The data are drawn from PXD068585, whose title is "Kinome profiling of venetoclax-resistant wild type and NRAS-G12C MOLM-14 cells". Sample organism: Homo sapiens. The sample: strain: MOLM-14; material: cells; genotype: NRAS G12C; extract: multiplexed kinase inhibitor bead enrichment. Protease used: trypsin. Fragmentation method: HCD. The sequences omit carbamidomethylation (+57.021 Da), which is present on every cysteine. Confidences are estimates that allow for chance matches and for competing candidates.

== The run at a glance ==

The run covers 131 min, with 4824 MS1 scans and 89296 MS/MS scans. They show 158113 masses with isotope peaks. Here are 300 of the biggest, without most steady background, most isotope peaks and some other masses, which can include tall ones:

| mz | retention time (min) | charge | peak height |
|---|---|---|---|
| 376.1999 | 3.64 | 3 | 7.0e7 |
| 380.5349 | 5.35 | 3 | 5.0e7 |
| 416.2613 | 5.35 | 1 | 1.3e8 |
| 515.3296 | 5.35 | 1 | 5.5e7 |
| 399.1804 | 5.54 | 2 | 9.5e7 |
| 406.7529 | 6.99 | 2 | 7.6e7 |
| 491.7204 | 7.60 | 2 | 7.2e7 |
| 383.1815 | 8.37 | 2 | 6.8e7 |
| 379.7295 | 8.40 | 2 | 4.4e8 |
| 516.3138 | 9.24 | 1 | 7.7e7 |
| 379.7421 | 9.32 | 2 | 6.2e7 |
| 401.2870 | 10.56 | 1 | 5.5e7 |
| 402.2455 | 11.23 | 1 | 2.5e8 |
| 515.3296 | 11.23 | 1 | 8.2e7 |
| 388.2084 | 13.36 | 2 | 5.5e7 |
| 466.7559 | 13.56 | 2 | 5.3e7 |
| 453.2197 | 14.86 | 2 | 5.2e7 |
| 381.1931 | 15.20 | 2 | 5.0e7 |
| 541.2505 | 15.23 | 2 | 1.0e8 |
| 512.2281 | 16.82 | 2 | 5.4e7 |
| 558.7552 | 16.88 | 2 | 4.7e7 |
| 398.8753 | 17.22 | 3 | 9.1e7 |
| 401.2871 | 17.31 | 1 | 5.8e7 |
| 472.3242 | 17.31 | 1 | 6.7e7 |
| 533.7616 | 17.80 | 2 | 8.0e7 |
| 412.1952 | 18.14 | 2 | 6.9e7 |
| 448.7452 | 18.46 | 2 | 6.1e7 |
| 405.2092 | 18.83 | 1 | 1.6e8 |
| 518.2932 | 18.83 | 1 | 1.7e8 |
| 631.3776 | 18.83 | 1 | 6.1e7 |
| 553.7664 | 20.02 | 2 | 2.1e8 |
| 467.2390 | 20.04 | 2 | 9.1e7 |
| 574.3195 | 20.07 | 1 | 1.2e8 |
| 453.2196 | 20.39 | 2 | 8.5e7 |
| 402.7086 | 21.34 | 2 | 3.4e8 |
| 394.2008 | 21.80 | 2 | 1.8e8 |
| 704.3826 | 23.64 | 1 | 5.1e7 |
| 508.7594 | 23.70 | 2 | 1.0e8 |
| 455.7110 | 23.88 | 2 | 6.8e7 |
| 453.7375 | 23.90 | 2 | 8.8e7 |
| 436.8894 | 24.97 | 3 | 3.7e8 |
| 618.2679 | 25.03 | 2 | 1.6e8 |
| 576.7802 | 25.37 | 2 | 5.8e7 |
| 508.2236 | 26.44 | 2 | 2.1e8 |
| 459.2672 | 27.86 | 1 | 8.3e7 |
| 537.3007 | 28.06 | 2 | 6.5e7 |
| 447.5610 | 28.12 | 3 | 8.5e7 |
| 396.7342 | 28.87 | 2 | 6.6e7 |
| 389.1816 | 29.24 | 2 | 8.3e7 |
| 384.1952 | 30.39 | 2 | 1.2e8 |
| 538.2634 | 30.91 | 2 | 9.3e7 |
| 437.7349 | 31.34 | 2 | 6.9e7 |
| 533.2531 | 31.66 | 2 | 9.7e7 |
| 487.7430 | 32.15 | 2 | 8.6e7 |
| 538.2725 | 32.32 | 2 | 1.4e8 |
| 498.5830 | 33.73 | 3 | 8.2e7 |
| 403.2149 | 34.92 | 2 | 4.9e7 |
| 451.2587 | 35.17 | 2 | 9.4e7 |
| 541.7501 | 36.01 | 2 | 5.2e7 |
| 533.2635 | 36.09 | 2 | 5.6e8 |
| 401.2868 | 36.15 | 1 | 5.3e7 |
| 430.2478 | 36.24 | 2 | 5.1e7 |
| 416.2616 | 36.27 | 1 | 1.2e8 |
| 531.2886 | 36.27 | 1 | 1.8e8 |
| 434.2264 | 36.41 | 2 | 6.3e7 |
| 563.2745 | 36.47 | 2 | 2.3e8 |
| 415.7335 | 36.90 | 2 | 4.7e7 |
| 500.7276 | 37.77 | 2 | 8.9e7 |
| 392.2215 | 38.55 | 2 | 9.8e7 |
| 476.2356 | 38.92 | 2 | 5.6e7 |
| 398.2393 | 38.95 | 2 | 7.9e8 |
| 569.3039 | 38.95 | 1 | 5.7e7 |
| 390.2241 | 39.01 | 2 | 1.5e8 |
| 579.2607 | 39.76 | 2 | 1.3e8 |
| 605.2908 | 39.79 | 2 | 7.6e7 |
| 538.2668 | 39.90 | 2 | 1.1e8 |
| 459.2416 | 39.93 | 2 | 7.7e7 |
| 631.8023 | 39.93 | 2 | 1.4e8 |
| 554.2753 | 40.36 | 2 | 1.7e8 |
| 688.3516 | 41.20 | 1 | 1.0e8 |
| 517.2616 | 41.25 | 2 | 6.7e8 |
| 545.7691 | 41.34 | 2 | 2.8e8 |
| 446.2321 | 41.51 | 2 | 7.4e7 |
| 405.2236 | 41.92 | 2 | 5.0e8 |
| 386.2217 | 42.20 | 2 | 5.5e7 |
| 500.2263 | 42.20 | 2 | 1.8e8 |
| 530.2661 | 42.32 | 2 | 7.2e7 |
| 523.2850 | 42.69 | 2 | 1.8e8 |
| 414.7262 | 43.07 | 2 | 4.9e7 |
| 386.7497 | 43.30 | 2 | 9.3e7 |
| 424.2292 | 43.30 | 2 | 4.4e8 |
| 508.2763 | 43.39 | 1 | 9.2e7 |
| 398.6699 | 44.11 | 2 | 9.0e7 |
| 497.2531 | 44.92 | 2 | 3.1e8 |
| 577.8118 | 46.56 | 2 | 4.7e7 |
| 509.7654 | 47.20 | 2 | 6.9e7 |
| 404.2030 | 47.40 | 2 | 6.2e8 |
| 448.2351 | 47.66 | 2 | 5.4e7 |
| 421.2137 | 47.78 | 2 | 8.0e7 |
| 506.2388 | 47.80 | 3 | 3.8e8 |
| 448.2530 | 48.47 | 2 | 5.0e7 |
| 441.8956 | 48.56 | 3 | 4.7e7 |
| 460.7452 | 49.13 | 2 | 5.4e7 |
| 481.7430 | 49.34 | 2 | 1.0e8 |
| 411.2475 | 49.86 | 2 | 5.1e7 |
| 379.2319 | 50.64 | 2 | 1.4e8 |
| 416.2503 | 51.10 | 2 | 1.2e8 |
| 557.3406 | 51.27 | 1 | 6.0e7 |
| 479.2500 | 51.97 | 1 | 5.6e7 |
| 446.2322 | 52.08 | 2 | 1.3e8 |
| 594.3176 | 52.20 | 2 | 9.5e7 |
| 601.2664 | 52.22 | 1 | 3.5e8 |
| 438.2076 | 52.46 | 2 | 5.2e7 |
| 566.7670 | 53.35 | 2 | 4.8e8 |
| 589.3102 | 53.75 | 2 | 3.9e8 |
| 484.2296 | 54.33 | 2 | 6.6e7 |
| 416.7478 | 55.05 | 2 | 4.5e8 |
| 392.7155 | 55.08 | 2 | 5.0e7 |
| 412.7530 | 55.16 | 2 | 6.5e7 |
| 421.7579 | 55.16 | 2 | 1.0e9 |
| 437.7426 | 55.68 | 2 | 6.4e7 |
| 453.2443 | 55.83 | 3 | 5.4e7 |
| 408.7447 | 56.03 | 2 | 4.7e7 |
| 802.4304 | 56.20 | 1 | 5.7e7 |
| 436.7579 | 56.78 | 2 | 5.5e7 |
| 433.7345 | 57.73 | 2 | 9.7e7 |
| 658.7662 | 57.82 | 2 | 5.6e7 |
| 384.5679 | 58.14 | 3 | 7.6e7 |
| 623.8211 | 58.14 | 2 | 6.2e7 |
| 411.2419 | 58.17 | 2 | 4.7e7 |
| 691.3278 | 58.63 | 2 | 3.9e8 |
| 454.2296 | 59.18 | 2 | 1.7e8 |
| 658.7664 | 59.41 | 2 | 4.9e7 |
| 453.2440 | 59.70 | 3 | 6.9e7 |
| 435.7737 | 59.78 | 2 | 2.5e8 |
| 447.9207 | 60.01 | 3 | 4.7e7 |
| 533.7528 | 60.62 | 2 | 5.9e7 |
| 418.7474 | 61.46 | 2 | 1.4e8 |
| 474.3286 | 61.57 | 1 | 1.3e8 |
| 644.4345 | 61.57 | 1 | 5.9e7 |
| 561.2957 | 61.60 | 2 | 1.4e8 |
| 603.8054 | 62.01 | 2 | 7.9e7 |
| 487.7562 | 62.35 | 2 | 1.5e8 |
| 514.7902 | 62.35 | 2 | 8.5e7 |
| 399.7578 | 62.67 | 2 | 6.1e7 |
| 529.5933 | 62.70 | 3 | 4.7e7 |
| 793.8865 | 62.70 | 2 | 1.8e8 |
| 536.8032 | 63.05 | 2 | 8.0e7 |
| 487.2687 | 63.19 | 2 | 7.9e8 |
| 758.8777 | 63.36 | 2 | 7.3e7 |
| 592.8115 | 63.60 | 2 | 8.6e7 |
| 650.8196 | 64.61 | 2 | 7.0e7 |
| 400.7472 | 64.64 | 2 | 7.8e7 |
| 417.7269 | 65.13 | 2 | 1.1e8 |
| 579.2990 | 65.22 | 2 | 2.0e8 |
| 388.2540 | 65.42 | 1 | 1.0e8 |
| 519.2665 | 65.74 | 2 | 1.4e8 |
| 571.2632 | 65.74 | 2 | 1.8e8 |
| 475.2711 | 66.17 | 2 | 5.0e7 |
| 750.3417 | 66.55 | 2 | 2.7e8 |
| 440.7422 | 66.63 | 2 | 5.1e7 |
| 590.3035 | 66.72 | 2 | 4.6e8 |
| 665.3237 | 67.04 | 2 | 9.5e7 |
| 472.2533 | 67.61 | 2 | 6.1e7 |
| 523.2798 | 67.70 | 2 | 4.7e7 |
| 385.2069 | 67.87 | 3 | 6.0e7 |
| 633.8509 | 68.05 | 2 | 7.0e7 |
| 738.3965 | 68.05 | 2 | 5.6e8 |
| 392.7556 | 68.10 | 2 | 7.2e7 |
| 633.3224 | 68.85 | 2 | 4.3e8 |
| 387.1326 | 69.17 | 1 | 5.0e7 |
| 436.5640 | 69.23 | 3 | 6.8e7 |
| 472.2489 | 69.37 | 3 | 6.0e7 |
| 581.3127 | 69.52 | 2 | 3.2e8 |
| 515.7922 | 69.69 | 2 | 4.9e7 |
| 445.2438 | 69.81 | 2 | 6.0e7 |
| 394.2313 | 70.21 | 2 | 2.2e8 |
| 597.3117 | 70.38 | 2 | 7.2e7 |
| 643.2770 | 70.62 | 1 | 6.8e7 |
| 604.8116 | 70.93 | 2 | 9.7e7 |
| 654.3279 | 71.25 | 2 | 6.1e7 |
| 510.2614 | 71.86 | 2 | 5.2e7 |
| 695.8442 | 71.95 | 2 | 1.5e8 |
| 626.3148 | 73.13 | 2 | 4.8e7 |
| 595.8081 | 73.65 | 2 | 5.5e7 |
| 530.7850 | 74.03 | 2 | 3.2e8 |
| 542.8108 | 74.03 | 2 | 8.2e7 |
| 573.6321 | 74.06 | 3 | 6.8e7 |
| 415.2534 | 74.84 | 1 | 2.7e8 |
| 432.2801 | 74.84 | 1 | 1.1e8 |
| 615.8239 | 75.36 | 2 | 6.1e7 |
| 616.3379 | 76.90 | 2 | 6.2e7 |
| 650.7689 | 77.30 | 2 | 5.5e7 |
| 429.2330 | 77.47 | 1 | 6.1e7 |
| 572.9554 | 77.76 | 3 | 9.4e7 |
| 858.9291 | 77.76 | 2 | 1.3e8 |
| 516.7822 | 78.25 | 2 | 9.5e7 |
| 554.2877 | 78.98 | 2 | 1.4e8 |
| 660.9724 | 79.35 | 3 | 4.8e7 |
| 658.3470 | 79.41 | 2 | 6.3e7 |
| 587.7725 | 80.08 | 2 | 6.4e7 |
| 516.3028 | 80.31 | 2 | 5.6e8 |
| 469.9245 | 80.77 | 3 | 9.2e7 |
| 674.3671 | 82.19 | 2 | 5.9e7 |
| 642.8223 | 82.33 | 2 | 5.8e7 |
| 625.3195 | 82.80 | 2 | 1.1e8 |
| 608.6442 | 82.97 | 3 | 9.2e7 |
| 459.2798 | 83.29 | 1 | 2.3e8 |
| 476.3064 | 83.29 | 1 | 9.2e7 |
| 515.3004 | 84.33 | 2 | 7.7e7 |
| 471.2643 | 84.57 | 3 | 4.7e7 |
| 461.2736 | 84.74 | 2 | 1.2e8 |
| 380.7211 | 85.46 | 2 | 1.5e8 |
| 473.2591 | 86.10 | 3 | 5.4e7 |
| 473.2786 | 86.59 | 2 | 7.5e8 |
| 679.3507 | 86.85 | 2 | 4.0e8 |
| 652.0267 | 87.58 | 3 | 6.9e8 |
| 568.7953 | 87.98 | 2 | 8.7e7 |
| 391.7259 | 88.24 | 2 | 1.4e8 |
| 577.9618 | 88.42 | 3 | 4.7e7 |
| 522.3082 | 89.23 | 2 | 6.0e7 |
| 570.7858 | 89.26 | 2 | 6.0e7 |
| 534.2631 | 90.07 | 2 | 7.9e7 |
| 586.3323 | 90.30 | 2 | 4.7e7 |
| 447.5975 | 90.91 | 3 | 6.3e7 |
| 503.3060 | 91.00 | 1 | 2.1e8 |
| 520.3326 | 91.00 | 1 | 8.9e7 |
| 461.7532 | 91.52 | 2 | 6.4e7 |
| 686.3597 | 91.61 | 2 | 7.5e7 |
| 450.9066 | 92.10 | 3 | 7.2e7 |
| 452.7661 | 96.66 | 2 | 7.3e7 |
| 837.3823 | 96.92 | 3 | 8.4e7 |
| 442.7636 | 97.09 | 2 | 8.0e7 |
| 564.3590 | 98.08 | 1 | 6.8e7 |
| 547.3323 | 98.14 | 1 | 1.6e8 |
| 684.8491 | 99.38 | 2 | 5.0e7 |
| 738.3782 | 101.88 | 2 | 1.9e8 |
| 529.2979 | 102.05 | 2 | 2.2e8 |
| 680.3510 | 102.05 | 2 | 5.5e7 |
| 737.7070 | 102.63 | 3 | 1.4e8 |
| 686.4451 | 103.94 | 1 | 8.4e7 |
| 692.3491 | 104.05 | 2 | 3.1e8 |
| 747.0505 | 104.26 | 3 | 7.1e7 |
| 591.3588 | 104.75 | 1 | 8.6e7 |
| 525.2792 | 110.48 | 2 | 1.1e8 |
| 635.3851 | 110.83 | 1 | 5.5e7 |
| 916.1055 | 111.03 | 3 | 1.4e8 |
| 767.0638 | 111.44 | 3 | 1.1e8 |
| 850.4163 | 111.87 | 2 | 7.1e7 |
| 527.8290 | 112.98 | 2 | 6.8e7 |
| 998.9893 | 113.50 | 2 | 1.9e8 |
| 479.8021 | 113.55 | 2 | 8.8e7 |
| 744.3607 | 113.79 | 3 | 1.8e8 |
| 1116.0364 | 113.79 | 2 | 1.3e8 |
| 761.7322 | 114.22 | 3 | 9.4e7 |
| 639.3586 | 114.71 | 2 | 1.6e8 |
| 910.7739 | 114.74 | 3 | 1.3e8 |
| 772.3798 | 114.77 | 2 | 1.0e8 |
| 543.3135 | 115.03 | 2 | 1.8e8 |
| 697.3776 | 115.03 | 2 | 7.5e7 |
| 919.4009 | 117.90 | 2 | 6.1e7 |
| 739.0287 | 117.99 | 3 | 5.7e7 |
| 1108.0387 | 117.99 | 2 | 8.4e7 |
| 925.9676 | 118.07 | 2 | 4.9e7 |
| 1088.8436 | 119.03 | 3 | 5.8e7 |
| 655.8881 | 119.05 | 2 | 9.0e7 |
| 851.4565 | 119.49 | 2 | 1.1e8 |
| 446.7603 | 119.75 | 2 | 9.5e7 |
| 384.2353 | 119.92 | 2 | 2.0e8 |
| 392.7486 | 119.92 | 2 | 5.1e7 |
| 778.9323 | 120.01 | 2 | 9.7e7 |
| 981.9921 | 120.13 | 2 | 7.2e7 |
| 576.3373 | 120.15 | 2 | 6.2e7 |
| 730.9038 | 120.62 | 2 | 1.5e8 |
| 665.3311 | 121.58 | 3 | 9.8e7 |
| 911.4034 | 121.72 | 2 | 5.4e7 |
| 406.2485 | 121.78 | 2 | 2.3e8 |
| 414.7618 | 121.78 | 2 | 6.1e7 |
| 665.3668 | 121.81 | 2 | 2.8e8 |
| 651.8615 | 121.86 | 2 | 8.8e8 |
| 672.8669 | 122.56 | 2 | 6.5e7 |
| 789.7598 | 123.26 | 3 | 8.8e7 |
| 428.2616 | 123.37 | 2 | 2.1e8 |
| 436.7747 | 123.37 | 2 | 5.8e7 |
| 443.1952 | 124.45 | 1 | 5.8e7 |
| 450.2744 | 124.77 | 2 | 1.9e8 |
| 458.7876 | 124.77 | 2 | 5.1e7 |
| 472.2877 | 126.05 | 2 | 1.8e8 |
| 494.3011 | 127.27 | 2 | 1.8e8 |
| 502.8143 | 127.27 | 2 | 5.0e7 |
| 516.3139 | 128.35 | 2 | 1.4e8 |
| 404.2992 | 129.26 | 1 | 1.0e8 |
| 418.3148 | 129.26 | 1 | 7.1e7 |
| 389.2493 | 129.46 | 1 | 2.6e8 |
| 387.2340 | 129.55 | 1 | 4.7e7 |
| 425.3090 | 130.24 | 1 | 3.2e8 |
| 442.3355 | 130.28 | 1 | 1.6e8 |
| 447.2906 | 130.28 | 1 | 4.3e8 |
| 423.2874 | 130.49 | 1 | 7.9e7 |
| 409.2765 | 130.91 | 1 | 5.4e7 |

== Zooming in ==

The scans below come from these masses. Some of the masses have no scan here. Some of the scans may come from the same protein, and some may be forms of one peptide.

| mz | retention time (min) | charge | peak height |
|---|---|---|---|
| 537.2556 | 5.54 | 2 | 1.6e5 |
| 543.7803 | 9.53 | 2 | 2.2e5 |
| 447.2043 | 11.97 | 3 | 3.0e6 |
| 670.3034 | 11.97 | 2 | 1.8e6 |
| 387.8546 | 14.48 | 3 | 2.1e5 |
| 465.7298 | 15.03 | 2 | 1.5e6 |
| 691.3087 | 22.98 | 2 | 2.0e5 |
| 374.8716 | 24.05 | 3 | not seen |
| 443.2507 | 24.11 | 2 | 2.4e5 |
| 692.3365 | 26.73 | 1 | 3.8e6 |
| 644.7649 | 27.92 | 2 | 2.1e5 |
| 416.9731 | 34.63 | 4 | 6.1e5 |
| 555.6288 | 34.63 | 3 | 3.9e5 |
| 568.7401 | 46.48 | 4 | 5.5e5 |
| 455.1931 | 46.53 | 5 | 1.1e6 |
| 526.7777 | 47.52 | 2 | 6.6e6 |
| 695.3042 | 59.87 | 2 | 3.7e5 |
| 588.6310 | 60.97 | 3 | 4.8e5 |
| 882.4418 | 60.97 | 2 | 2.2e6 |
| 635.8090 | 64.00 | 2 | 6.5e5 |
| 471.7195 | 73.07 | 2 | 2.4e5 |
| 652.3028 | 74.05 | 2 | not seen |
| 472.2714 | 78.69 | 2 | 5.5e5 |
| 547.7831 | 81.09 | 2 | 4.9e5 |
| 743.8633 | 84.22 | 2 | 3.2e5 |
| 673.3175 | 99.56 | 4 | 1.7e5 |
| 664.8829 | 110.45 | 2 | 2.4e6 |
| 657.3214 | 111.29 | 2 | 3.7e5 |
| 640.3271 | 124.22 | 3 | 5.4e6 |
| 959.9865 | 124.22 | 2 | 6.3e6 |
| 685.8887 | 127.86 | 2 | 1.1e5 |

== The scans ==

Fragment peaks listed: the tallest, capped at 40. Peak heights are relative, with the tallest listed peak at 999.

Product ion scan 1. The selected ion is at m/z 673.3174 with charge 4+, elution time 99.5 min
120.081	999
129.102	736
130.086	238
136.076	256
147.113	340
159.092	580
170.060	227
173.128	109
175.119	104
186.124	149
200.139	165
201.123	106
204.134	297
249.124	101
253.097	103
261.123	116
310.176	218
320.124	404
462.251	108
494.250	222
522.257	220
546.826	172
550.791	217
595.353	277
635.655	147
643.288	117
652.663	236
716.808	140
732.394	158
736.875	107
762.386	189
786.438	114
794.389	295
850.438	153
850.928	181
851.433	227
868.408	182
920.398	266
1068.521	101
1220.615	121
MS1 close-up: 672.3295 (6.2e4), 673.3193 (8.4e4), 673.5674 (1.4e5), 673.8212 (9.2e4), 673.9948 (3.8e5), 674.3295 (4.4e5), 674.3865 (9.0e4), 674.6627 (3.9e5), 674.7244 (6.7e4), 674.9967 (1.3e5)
Assignment: WM(+15.99)NVGHEDDELKPYVEPLPDYK [60%]
Annotated peaks: 129.102 [y1-H2O] | 130.086 [y1-NH3] | 136.076 [imm Y] | 147.113 [y1] | 159.092 [imm W] | 310.176 [y2] | 522.257 [y4] | 732.394 [y6] | 1220.615 [y10]

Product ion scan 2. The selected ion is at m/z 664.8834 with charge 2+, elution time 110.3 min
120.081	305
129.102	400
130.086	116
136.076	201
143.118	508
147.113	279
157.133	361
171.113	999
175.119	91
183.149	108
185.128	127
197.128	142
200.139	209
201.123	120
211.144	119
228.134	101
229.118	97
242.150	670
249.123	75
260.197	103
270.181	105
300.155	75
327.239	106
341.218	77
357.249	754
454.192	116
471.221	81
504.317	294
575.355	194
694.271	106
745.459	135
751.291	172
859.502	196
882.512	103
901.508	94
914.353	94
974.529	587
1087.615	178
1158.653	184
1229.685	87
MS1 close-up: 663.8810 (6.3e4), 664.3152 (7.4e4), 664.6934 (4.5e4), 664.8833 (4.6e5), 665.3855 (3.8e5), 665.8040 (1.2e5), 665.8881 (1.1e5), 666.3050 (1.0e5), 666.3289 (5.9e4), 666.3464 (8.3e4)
Assignment: VAAIDNGLAFPLK [99%]
Annotated peaks: 120.081 [imm F] | 129.102 [y1-H2O] | 130.086 [y1-NH3] | 143.118 [a2] | 147.113 [y1] | 157.133 [AI-CO internal] | 171.113 [b2] | 183.149 [PL-CO internal] | 185.128 [AI internal] | 201.123 [ID-CO internal] | 211.144 [PL internal] | 229.118 [ID internal] | 242.150 [b3] | 260.197 [y2] | 300.155 [AID internal] | 357.249 [y3] | 504.317 [y4] | 575.355 [y5] | 745.459 [y7] | 859.502 [y8] | 974.529 [y9] | 1087.615 [y10] | 1158.653 [y11] | 1229.685 [y12]

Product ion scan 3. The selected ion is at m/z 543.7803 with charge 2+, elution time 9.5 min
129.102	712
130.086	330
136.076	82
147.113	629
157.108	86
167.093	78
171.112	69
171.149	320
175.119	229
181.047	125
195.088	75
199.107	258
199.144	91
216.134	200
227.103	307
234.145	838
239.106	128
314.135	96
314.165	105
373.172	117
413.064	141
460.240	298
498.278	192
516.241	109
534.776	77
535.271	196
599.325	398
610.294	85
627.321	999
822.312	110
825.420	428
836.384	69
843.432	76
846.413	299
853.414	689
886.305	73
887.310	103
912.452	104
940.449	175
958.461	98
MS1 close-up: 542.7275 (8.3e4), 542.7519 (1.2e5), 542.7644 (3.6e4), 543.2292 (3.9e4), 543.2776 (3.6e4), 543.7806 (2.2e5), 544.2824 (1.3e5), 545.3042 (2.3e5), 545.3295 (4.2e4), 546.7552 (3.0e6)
Assignment: RNLNEPESK [99%]
Annotated peaks: 129.102 [y1-H2O] | 130.086 [y1-NH3] | 147.113 [y1] | 199.107 [EP-CO internal] | 216.134 [y2-H2O] | 227.103 [EP internal] | 234.145 [y2] | 314.135 [PES internal] | 314.165 [b5^2+] | 460.240 [y4] | 498.278 [b4] | 534.776 [p-H2O^2+] | 535.271 [p-NH3^2+] | 599.325 [a5] | 610.294 [b5-NH3] | 627.321 [b5] | 825.420 [a7] | 836.384 [b7-NH3] | 853.414 [b7] | 912.452 [a8] | 940.449 [b8]

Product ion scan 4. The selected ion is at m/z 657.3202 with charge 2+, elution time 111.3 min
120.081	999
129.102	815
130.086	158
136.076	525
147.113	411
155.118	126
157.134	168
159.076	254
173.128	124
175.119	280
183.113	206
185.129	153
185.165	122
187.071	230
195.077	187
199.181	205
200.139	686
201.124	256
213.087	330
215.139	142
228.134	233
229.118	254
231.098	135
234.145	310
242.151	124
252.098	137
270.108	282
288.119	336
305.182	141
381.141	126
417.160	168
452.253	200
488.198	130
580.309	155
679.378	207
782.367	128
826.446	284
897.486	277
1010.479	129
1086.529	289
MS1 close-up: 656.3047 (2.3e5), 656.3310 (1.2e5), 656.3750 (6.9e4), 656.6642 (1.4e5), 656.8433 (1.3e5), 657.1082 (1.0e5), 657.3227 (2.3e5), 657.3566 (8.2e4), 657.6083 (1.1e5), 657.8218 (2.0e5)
Assignment: (+42.01)-STGEAFVQFASK [90%]
Annotated peaks: 120.081 [imm F] | 129.102 [y1-H2O] | 130.086 [y1-NH3] | 147.113 [y1] | 159.076 [TG internal] | 187.071 [GE internal] | 200.139 [VQ-CO internal] | 213.087 [b2-H2O] | 228.134 [VQ internal] | 231.098 [b2] | 234.145 [y2] | 270.108 [b3-H2O] | 288.119 [b3] | 305.182 [y3] | 417.160 [b4] | 452.253 [y4] | 488.198 [b5] | 580.309 [y5] | 679.378 [y6] | 826.446 [y7] | 897.486 [y8]

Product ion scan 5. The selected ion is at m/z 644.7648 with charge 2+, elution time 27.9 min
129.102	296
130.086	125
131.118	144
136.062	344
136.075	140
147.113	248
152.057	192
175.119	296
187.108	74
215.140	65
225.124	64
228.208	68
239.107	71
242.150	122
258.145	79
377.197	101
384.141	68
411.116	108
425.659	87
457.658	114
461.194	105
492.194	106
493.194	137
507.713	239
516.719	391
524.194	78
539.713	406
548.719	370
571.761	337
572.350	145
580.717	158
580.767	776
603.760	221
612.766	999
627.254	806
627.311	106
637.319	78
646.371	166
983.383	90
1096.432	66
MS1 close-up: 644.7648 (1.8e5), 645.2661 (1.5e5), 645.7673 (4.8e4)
Assignment: no reliable match

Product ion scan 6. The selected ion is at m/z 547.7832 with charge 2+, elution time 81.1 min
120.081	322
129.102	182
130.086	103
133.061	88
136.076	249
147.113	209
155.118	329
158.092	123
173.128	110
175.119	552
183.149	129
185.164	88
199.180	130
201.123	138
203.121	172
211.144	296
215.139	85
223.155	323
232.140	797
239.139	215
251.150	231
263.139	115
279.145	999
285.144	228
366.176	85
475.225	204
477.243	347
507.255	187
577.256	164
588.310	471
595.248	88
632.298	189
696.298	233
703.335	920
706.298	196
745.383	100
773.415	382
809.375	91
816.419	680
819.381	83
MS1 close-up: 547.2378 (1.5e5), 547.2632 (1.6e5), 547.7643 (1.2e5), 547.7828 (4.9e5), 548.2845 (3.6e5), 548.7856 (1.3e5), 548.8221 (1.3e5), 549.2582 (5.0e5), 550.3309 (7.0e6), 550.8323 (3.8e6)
Assignment: (+42.01)-VHIDIGADGR [90%]
Annotated peaks: 158.092 [y1-NH3] | 175.119 [y1] | 232.140 [y2] | 251.150 [a2] | 279.145 [b2] | 366.176 [HID internal] | 475.225 [y5] | 477.243 [y9^2+] | 507.255 [b4] | 588.310 [y6] | 703.335 [y7] | 816.419 [y8]

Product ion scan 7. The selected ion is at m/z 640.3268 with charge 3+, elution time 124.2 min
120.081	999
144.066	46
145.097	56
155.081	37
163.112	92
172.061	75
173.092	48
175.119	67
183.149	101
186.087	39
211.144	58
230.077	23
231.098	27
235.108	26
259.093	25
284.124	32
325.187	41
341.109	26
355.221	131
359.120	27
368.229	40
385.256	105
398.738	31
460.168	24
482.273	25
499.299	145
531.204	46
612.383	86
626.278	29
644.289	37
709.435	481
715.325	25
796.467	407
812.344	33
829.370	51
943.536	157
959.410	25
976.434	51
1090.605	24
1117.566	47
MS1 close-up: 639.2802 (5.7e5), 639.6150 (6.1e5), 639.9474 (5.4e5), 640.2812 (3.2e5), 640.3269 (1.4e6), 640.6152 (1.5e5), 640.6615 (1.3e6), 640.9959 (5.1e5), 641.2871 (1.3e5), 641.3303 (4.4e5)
Assignment: ATENDIANFFSPLNPIR [99%]
Annotated peaks: 120.081 [imm F] | 145.097 [a2] | 155.081 [b2-H2O] | 173.092 [b2] | 175.119 [y1] | 183.149 [PL-CO internal] | 186.087 [AN internal] | 211.144 [PL internal] | 230.077 [ND internal] | 231.098 [TE internal] | 235.108 [FS internal] | 284.124 [b3-H2O] | 325.187 [PLN internal] | 341.109 [END-H2O internal] | 355.221 [y6^2+] | 359.120 [END internal] | 368.229 [y3-NH3] | 385.256 [y3] | 398.738 [y7^2+] | 460.168 [TEND internal] | 482.273 [y4-NH3] | 499.299 [y4] | 531.204 [b5] | 612.383 [y5] | 626.278 [b6-H2O] | 644.289 [b6] | 709.435 [y6] | 715.325 [b7] | 796.467 [y7] | 812.344 [b8-NH3] | 829.370 [b8] | 943.536 [y8] | 959.410 [b9-NH3] | 976.434 [b9] | 1090.605 [y9]

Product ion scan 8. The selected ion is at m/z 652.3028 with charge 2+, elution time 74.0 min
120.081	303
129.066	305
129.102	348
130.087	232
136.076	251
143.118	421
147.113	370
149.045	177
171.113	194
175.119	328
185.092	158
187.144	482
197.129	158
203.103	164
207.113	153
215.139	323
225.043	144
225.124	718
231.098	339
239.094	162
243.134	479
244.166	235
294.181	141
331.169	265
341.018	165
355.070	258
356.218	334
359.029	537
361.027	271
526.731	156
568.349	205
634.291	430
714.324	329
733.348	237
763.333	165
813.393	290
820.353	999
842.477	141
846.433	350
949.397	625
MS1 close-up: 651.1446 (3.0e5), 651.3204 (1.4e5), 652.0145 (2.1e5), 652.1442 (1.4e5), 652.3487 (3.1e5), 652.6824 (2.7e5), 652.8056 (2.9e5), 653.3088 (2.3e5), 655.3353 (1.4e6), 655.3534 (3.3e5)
Assignment: TELM(+15.99)VSMGYTR [90%]
Annotated peaks: 136.076 [imm Y] | 175.119 [y1] | 203.103 [a2] | 231.098 [b2] | 714.324 [y6] | 813.393 [y7]

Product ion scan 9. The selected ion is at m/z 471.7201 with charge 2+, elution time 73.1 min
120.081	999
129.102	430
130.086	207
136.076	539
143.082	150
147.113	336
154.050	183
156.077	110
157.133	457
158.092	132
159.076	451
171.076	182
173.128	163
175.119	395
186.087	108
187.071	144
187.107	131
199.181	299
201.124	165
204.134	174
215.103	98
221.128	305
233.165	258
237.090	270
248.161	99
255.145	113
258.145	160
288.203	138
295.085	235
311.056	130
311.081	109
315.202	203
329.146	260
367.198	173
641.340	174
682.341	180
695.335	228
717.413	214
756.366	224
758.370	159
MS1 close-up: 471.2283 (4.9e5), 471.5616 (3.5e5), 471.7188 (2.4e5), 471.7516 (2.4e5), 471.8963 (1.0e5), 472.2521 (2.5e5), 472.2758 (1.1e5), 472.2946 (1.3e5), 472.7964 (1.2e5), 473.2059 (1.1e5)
Assignment: DADYW(+3.99)LR [90%]
Annotated peaks: 136.076 [imm Y] | 158.092 [y1-NH3] | 159.076 [a2] | 175.119 [y1] | 187.071 [b2] | 288.203 [y2] | 641.340 [y4] | 756.366 [y5]

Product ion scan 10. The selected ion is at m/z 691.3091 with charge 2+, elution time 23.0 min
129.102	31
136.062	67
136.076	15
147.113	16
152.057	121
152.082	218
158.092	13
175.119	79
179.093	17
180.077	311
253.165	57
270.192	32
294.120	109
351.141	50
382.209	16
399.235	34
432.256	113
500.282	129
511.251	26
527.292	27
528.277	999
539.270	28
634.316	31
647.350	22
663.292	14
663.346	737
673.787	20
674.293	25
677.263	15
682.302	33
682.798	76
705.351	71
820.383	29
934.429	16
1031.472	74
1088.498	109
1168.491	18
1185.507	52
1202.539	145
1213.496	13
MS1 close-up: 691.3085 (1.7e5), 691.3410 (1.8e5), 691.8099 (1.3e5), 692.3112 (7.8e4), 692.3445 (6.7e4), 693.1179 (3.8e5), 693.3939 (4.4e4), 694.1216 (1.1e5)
Assignment: (+42.01)-HNGPNDASDGTVR [90%]
Annotated peaks: 152.082 [a1] | 158.092 [y1-NH3] | 175.119 [y1] | 180.077 [b1] | 294.120 [b2] | 351.141 [b3] | 432.256 [y4] | 634.316 [y6] | 677.263 [b6] | 682.302 [p-H2O^2+] | 682.798 [p-NH3^2+] | 705.351 [y7] | 820.383 [y8] | 934.429 [y9] | 1031.472 [y10] | 1088.498 [y11] | 1185.507 [y12-NH3] | 1202.539 [y12]

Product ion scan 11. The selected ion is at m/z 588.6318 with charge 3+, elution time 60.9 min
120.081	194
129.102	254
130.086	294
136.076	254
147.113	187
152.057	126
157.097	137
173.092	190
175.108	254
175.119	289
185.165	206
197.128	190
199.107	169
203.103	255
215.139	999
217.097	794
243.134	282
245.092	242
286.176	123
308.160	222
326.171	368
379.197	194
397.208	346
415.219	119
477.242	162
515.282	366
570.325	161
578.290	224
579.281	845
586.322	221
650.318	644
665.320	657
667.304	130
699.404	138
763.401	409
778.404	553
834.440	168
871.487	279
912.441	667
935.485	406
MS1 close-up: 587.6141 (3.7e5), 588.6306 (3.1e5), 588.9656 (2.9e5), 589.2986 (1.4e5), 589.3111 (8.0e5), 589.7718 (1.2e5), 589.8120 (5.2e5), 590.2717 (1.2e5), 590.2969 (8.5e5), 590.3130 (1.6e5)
Assignment: TTPTPSTNSVLSTSTNR [90%]
Annotated peaks: 175.108 [a2] | 175.119 [y1] | 203.103 [b2] | 477.242 [y4] | 578.290 [y5] | 665.320 [y6] | 778.404 [y7]
Probably mixed in: EITALAPSTM(+15.99)K, 2+, precursor 589.31. Ions: 147.113 [y1] | 243.134 [b2] | 415.219 [b4] | 579.281 [y5] | 650.318 [y6] | 763.401 [y7] | 834.440 [y8] | 935.485 [y9]

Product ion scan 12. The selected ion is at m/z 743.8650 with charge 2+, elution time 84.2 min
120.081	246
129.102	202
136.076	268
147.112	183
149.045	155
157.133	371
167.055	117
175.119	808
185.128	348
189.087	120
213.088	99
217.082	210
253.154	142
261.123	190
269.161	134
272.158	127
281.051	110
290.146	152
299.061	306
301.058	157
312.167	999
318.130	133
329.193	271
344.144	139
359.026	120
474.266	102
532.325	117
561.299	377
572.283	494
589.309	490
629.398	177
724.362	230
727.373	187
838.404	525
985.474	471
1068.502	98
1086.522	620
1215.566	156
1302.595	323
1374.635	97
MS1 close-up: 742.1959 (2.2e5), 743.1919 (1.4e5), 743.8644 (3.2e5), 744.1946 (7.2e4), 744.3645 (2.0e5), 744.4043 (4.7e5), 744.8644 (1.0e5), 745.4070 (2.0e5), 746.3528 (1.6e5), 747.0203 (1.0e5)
Assignment: LASETFNYSAIDR [99%]
Annotated peaks: 120.081 [imm F] | 136.076 [imm Y] | 157.133 [a2] | 175.119 [y1] | 185.128 [b2] | 189.087 [SE-CO internal] | 217.082 [SE internal] | 272.158 [b3] | 290.146 [y2] | 318.130 [SET internal] | 474.266 [y4] | 561.299 [y5] | 724.362 [y6] | 838.404 [y7] | 985.474 [y8] | 1068.502 [y9-H2O] | 1086.522 [y9] | 1215.566 [y10] | 1302.595 [y11]

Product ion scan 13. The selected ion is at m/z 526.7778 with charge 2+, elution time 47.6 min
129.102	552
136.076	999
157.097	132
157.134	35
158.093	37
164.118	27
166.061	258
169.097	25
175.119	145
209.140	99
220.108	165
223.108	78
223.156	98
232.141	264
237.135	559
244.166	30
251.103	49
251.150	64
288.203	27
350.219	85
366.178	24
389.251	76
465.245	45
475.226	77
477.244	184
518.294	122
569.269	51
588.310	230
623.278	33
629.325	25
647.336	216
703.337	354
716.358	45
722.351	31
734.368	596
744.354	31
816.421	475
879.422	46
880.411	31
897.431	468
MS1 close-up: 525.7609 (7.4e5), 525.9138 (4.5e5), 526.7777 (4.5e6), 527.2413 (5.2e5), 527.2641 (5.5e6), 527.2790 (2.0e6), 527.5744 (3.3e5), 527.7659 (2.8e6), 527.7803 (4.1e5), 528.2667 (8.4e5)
Relative to scan 6, this peptide measures about 42.01 Da lighter. Recurring here: scan 6's y1, y2, y5, y6, y7, y8 and y9^2+. Shifted by that mass: scan 6's b2 to 237.135, b4 to 465.245.
Assignment: VHIDIGADGR [99%]
Annotated peaks: 158.093 [y1-NH3] | 175.119 [y1] | 209.140 [a2] | 232.141 [y2] | 237.135 [b2] | 350.219 [b3] | 366.178 [HID internal] | 465.245 [b4] | 475.226 [y5] | 477.244 [y9^2+] | 588.310 [y6] | 703.337 [y7] | 816.421 [y8]

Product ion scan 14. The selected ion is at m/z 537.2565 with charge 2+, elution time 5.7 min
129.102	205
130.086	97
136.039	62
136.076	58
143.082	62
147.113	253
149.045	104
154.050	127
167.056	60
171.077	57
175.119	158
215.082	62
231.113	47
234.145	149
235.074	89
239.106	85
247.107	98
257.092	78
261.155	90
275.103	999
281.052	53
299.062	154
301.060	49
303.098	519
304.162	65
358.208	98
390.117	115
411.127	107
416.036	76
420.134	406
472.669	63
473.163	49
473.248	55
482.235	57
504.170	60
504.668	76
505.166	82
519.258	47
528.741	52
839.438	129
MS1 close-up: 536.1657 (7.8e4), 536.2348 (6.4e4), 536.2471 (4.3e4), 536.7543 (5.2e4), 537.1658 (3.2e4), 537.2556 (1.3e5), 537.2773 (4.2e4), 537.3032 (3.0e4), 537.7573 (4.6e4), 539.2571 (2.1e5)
Assignment: SM(+15.99)SASVHPNK [90%]
Annotated peaks: 129.102 [y1-H2O] | 130.086 [y1-NH3] | 147.113 [y1] | 171.077 [b2-CH4SO] | 235.074 [b2] | 261.155 [y2] | 358.208 [y3] | 528.741 [p-NH3^2+] | 839.438 [y8]

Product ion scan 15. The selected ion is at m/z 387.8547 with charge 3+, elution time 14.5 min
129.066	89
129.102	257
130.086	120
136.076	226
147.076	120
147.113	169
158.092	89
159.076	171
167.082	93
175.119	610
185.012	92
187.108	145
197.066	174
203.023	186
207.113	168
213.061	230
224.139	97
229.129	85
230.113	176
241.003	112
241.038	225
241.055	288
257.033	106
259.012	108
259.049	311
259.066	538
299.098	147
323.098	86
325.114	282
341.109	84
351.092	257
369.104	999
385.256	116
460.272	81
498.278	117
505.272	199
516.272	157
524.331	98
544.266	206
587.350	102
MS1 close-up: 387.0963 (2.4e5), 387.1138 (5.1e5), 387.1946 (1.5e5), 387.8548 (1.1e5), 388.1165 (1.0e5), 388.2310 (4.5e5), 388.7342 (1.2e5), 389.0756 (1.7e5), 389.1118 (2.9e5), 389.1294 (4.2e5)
Assignment: SSSSDSIHSVR [60%]
Annotated peaks: 147.076 [a2] | 158.092 [y1-NH3] | 175.119 [y1] | 498.278 [y4]

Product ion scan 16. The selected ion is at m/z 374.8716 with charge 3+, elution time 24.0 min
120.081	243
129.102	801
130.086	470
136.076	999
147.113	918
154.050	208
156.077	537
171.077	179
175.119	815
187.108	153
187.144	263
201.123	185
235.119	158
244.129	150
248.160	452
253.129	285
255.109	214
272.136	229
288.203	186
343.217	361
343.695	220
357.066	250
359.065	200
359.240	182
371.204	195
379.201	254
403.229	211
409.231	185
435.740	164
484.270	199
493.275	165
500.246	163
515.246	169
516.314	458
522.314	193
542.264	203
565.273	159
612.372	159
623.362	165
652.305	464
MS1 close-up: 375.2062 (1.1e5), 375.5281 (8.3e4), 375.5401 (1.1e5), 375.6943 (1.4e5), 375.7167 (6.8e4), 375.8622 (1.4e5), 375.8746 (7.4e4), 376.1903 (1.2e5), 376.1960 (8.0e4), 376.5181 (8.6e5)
Assignment: DRVETLRPH [99%]
Annotated peaks: 156.077 [y1] | 235.119 [y2-H2O] | 253.129 [y2] | 255.109 [b2-NH3] | 272.136 [b2] | 371.204 [b3] | 409.231 [y3] | 435.740 [b7^2+] | 484.270 [b8^2+] | 500.246 [b4] | 522.314 [y4] | 623.362 [y5]

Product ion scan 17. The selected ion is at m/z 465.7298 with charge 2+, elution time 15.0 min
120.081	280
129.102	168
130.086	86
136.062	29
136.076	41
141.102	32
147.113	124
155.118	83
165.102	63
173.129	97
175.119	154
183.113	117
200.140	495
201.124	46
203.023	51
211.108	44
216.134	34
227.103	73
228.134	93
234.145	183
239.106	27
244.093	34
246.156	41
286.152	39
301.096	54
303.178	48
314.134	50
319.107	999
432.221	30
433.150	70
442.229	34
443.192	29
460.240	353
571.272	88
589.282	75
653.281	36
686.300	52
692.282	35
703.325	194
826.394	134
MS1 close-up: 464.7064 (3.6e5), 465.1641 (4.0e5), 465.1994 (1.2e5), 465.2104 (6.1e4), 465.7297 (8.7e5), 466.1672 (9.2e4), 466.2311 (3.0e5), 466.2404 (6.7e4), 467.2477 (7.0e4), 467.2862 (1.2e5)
Relative to scan 3, this peptide measures about 156.10 Da lighter. Shared peaks include scan 3's y1, y2 and y4.
Assignment: NLNEPESK [99%]
Annotated peaks: 129.102 [y1-H2O] | 130.086 [y1-NH3] | 147.113 [y1] | 200.140 [a2] | 211.108 [b2-NH3] | 216.134 [y2-H2O] | 228.134 [b2] | 234.145 [y2] | 314.134 [PES internal] | 442.229 [y4-H2O] | 460.240 [y4] | 571.272 [y5-H2O] | 589.282 [y5] | 686.300 [y6-NH3] | 703.325 [y6]

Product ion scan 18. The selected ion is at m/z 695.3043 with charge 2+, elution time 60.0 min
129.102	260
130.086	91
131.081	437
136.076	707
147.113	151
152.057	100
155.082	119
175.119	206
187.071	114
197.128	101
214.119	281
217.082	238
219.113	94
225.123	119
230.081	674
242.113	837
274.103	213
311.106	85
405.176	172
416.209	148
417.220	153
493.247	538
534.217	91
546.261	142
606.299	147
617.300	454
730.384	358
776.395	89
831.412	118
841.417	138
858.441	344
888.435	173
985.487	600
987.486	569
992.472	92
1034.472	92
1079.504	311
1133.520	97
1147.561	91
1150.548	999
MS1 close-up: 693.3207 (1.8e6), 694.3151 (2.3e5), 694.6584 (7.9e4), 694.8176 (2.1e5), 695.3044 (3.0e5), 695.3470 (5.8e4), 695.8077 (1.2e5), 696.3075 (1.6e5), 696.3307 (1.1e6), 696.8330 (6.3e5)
Assignment: YM(+15.99)STDCENLLK [80%]
Annotated peaks: 129.102 [y1-H2O] | 130.086 [y1-NH3] | 136.076 [imm Y] | 147.113 [y1] | 311.106 [b2] | 776.395 [y6] | 992.472 [y8] | 1079.504 [y9]

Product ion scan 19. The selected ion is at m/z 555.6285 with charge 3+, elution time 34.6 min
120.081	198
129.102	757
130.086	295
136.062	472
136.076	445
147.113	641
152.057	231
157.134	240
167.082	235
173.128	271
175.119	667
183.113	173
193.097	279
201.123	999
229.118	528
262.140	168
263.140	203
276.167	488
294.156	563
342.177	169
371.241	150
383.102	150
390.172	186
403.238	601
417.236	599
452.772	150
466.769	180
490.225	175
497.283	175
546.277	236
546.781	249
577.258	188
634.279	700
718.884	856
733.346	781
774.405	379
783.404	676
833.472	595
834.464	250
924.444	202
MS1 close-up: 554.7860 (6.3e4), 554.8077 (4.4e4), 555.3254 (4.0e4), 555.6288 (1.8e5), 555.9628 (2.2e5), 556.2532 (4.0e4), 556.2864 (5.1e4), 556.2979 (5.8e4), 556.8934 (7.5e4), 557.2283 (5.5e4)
Assignment: VETLRPHVVGSGGNDK [99%]
Annotated peaks: 129.102 [y1-H2O] | 130.086 [y1-NH3] | 147.113 [y1] | 201.123 [a2] | 229.118 [b2] | 262.140 [y2] | 371.241 [TLR internal] | 417.236 [b7^2+] | 466.769 [b8^2+] | 490.225 [y5] | 577.258 [y6] | 634.279 [y7] | 718.884 [y14^2+] | 733.346 [y8] | 774.405 [y15-H2O^2+] | 783.404 [y15^2+]

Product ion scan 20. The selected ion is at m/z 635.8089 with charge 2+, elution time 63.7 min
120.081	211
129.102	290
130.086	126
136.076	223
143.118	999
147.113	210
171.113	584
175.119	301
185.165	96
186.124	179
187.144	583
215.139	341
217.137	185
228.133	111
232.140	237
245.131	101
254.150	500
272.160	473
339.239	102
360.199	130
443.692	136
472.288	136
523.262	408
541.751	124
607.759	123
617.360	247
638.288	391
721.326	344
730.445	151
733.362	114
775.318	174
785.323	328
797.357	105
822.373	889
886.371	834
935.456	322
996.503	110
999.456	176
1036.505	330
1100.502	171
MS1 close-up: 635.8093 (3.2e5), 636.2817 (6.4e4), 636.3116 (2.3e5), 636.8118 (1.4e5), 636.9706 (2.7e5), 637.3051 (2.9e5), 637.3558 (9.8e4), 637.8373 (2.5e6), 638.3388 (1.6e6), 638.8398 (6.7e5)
Assignment: GITLTM(+15.99)DYQGR [99%]
Annotated peaks: 136.076 [imm Y] | 143.118 [a2] | 171.113 [b2] | 175.119 [y1] | 187.144 [IT-CO internal] | 215.139 [IT internal] | 232.140 [y2] | 254.150 [b3-H2O] | 272.160 [b3] | 360.199 [y3] | 443.692 [y7^2+] | 523.262 [y4] | 541.751 [y9-H2O^2+] | 638.288 [y5] | 721.326 [y6-CH4SO] | 785.323 [y6] | 822.373 [y7-CH4SO] | 886.371 [y7] | 935.456 [y8-CH4SO] | 999.456 [y8] | 1036.505 [y9-CH4SO] | 1100.502 [y9]

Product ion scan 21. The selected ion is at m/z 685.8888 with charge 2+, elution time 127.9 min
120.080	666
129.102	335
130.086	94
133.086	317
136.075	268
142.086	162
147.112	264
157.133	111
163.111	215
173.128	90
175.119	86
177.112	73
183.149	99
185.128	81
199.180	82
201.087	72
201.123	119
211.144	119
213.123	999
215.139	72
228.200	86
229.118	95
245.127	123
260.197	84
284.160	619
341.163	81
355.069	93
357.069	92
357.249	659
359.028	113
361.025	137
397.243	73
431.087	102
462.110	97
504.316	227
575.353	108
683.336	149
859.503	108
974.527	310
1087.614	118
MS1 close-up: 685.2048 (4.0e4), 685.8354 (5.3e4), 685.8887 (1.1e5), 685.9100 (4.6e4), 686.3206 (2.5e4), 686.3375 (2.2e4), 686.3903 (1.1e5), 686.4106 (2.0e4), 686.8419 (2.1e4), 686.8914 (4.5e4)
Compared with scan 2, this peptide measures about 42.01 Da heavier. Recurring here: that scan's y1, y2, y3, y4, y5, y8, y9 and y10. Moved by the same mass: that scan's b2 to 213.123, b3 to 284.160.
Assignment: (+42.01)-VAAIDNGLAFPLK [90%]
Annotated peaks: 120.080 [imm F] | 129.102 [y1-H2O] | 130.086 [y1-NH3] | 142.086 [b1] | 147.112 [y1] | 183.149 [PL-CO internal] | 185.128 [a2] | 201.123 [ID-CO internal] | 211.144 [PL internal] | 213.123 [b2] | 229.118 [ID internal] | 245.127 [FP internal] | 260.197 [y2] | 284.160 [b3] | 357.249 [y3] | 397.243 [b4] | 504.316 [y4] | 575.353 [y5] | 683.336 [b7] | 859.503 [y8] | 974.527 [y9] | 1087.614 [y10]

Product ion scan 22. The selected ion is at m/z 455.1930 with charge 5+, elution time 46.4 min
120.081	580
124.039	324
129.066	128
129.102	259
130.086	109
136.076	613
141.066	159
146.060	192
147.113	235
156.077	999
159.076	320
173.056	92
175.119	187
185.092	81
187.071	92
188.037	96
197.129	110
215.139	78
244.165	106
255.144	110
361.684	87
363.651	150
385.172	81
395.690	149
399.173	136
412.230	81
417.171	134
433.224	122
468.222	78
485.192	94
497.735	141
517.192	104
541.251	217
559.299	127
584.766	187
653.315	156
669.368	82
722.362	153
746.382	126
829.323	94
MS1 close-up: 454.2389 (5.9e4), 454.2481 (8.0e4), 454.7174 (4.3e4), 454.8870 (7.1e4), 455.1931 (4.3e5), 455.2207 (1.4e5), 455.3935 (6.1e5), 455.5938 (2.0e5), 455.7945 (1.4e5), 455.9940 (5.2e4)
Assignment: GM(+15.99)GGHGYGGAGDASSGFHGGHFVH [90%]
Annotated peaks: 120.081 [imm F] | 129.066 [GA internal] | 136.076 [imm Y] | 141.066 [b2-CH4SO] | 156.077 [y1] | 159.076 [AS internal] | 173.056 [GD internal] | 187.071 [DA internal] | 255.144 [y2] | 395.690 [y7^2+] | 497.735 [y9^2+] | 517.192 [b12^2+] | 541.251 [y10^2+] | 584.766 [y11^2+] | 653.315 [y6]

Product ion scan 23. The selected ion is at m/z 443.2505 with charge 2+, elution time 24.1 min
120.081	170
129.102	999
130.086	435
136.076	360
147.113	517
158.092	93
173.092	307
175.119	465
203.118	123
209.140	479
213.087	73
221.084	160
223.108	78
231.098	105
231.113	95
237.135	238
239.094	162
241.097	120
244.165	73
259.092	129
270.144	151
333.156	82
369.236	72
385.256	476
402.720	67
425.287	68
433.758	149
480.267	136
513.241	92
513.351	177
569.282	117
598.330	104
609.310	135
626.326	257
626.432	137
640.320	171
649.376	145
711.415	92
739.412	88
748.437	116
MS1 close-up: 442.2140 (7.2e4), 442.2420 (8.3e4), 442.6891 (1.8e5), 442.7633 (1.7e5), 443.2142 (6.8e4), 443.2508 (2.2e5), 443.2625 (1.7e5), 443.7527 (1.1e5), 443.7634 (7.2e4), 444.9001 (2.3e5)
Assignment: HVFGQAVK [99%]
Annotated peaks: 120.081 [imm F] | 129.102 [y1-H2O] | 130.086 [y1-NH3] | 147.113 [y1] | 209.140 [a2] | 237.135 [b2] | 333.156 [FGQ internal] | 569.282 [b5] | 640.320 [b6] | 748.437 [y7]

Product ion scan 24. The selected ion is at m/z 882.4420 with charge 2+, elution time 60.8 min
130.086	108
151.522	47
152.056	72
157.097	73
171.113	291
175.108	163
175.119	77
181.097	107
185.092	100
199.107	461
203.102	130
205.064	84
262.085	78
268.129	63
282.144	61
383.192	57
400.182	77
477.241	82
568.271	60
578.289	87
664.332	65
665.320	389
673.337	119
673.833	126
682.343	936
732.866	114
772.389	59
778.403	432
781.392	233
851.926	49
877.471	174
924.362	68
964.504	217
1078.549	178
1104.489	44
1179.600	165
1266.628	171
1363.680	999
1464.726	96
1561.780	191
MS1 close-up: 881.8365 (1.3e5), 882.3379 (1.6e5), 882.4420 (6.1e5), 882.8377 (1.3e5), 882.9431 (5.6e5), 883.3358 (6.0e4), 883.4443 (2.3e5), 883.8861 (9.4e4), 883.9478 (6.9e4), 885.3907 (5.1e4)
The same neutral mass as scan 11, at another charge and at about the same time. The peaks in common include scan 11's b2, y1, y4, y5, y6 and y7.
Assignment: TTPTPSTNSVLSTSTNR [99%]
Annotated peaks: 171.113 [TP-CO internal] | 175.108 [a2] | 175.119 [y1] | 181.097 [TP-H2O internal] | 185.092 [b2-H2O] | 199.107 [TP internal] | 203.102 [b2] | 282.144 [b3-H2O] | 383.192 [b4-H2O] | 400.182 [PSTN internal] | 477.241 [y4] | 578.289 [y5] | 665.320 [y6] | 673.337 [y13-H2O^2+] | 673.833 [y13-NH3^2+] | 682.343 [y13^2+] | 732.866 [y14^2+] | 772.389 [y15-H2O^2+] | 778.403 [y7] | 781.392 [y15^2+] | 877.471 [y8] | 964.504 [y9] | 1078.549 [y10] | 1179.600 [y11] | 1266.628 [y12] | 1363.680 [y13] | 1464.726 [y14] | 1561.780 [y15]

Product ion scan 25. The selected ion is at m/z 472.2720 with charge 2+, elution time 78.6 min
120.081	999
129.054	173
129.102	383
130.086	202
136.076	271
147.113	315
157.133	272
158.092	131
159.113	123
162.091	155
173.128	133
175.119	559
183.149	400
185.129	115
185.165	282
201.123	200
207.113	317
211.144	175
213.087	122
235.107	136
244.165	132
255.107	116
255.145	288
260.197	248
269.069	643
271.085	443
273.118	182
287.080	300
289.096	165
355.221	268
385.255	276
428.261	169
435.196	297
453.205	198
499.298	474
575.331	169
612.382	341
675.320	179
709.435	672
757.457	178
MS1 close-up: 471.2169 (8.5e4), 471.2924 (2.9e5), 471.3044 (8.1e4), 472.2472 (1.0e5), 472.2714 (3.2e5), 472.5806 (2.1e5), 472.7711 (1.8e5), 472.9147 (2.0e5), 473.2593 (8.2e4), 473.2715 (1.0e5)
Relative to scan 7, the neutral mass is about 975.43 Da lighter. Recurring here: that scan's y1, y3, y4, y5, y6 and y6^2+.
Assignment: FSPLNPIR [99%]
Annotated peaks: 120.081 [imm F] | 158.092 [y1-NH3] | 175.119 [y1] | 207.113 [a2] | 235.107 [b2] | 355.221 [y6^2+] | 385.255 [y3] | 499.298 [y4] | 612.382 [y5] | 709.435 [y6]

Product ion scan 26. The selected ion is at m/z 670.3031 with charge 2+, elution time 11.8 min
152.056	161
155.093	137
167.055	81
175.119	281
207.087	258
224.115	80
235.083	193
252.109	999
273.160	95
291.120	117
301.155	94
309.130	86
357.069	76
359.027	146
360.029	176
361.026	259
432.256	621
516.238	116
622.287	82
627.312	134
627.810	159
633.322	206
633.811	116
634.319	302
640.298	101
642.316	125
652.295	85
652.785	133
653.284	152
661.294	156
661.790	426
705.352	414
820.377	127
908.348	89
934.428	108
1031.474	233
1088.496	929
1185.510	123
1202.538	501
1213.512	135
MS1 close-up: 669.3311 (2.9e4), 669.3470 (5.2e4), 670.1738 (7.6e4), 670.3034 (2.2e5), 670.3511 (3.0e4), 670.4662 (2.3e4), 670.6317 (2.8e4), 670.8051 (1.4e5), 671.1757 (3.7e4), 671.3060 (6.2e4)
Relative to scan 10, the neutral mass is about 42.01 Da lighter. Shared peaks include scan 10's y4, y6, y7, y8, y9, y10, y11 and y12. Moved by the same mass: scan 10's b2 to 252.109, b3 to 309.130.
Assignment: HNGPNDASDGTVR [99%]
Annotated peaks: 175.119 [y1] | 224.115 [a2] | 235.083 [b2-NH3] | 252.109 [b2] | 291.120 [b3-H2O] | 309.130 [b3] | 432.256 [y4] | 516.238 [y10^2+] | 634.319 [y6] | 661.294 [p-H2O^2+] | 661.790 [p-NH3^2+] | 705.352 [y7] | 820.377 [y8] | 908.348 [b9] | 934.428 [y9] | 1031.474 [y10] | 1088.496 [y11] | 1185.510 [y12-NH3] | 1202.538 [y12]

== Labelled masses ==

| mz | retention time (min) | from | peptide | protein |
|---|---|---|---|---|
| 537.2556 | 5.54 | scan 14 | SM(+15.99)SASVHPNK | MARK2 |
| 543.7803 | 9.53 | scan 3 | RNLNEPESK | MARK2 |
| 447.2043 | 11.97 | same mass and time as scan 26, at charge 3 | HNGPNDASDGTVR | HNRNPH3 |
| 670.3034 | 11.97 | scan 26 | HNGPNDASDGTVR | HNRNPH3 |
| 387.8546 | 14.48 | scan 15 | SSSSDSIHSVR (uncertain) | SSH1, if the peptide is right |
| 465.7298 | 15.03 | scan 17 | NLNEPESK | MARK2 |
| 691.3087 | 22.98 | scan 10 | (+42.01)-HNGPNDASDGTVR | HNRNPH3 |
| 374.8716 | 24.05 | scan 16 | DRVETLRPH | MARK2 |
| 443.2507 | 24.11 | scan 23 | HVFGQAVK | CORO1C |
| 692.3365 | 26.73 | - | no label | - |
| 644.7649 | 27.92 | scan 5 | no label | - |
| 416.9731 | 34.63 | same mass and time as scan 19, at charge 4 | VETLRPHVVGSGGNDK | MARK2 |
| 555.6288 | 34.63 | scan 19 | VETLRPHVVGSGGNDK | MARK2 |
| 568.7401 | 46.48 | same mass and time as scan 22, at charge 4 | GM(+15.99)GGHGYGGAGDASSGFHGGHFVH | HNRNPH3 |
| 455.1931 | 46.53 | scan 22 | GM(+15.99)GGHGYGGAGDASSGFHGGHFVH | HNRNPH3 |
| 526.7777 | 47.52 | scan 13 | VHIDIGADGR | HNRNPH3 |
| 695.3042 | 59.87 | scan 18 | YM(+15.99)STDCENLLK (uncertain) | MARK2 (or a close relative), if the peptide is right |
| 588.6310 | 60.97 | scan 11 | TTPTPSTNSVLSTSTNR | MARK2 |
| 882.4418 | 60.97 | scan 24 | TTPTPSTNSVLSTSTNR | MARK2 |
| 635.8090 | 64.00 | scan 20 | GITLTM(+15.99)DYQGR | HNRNPH3 |
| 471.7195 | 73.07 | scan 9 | DADYW(+3.99)LR | PI4K2A |
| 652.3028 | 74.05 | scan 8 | TELM(+15.99)VSMGYTR | MARK2 |
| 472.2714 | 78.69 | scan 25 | FSPLNPIR | HNRNPH3 |
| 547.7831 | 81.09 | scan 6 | (+42.01)-VHIDIGADGR | HNRNPH3 |
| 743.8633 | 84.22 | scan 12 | LASETFNYSAIDR | PI4K2A |
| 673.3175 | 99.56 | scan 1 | WM(+15.99)NVGHEDDELKPYVEPLPDYK (uncertain) | MARK2, if the peptide is right |
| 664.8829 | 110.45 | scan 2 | VAAIDNGLAFPLK | PI4K2A |
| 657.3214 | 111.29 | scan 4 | (+42.01)-STGEAFVQFASK | HNRNPH3 |
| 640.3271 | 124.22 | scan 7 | ATENDIANFFSPLNPIR | HNRNPH3 |
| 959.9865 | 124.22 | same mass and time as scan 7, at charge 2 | ATENDIANFFSPLNPIR | HNRNPH3 |
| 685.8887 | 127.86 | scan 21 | (+42.01)-VAAIDNGLAFPLK | PI4K2A |

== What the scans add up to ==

- Scans 2, 9, 12 and 21: 3 peptides of Phosphatidylinositol 4-kinase type 2-alpha (PI4K2A, Q9BTU6). These scans cover residues 216-228, 269-275 and 342-354 of its 479 residues.
- Scans 3, 8, 11, 14, 16, 17, 19 and 24: 7 peptides of Serine/threonine-protein kinase MARK2 (MARK2, Q7KZI7). These scans cover residues 329-339, 466-482, 533-542 and 654-680 of its 788 residues. Scans 1 and 18 may belong here too.
- Scans 4, 6, 7, 10, 13, 20, 22, 25 and 26: 7 peptides of Heterogeneous nuclear ribonucleoprotein H3 (HNRNPH3, P31942). These scans cover residues 7-19, 45-67, 175-198 and 206-232 of its 346 residues.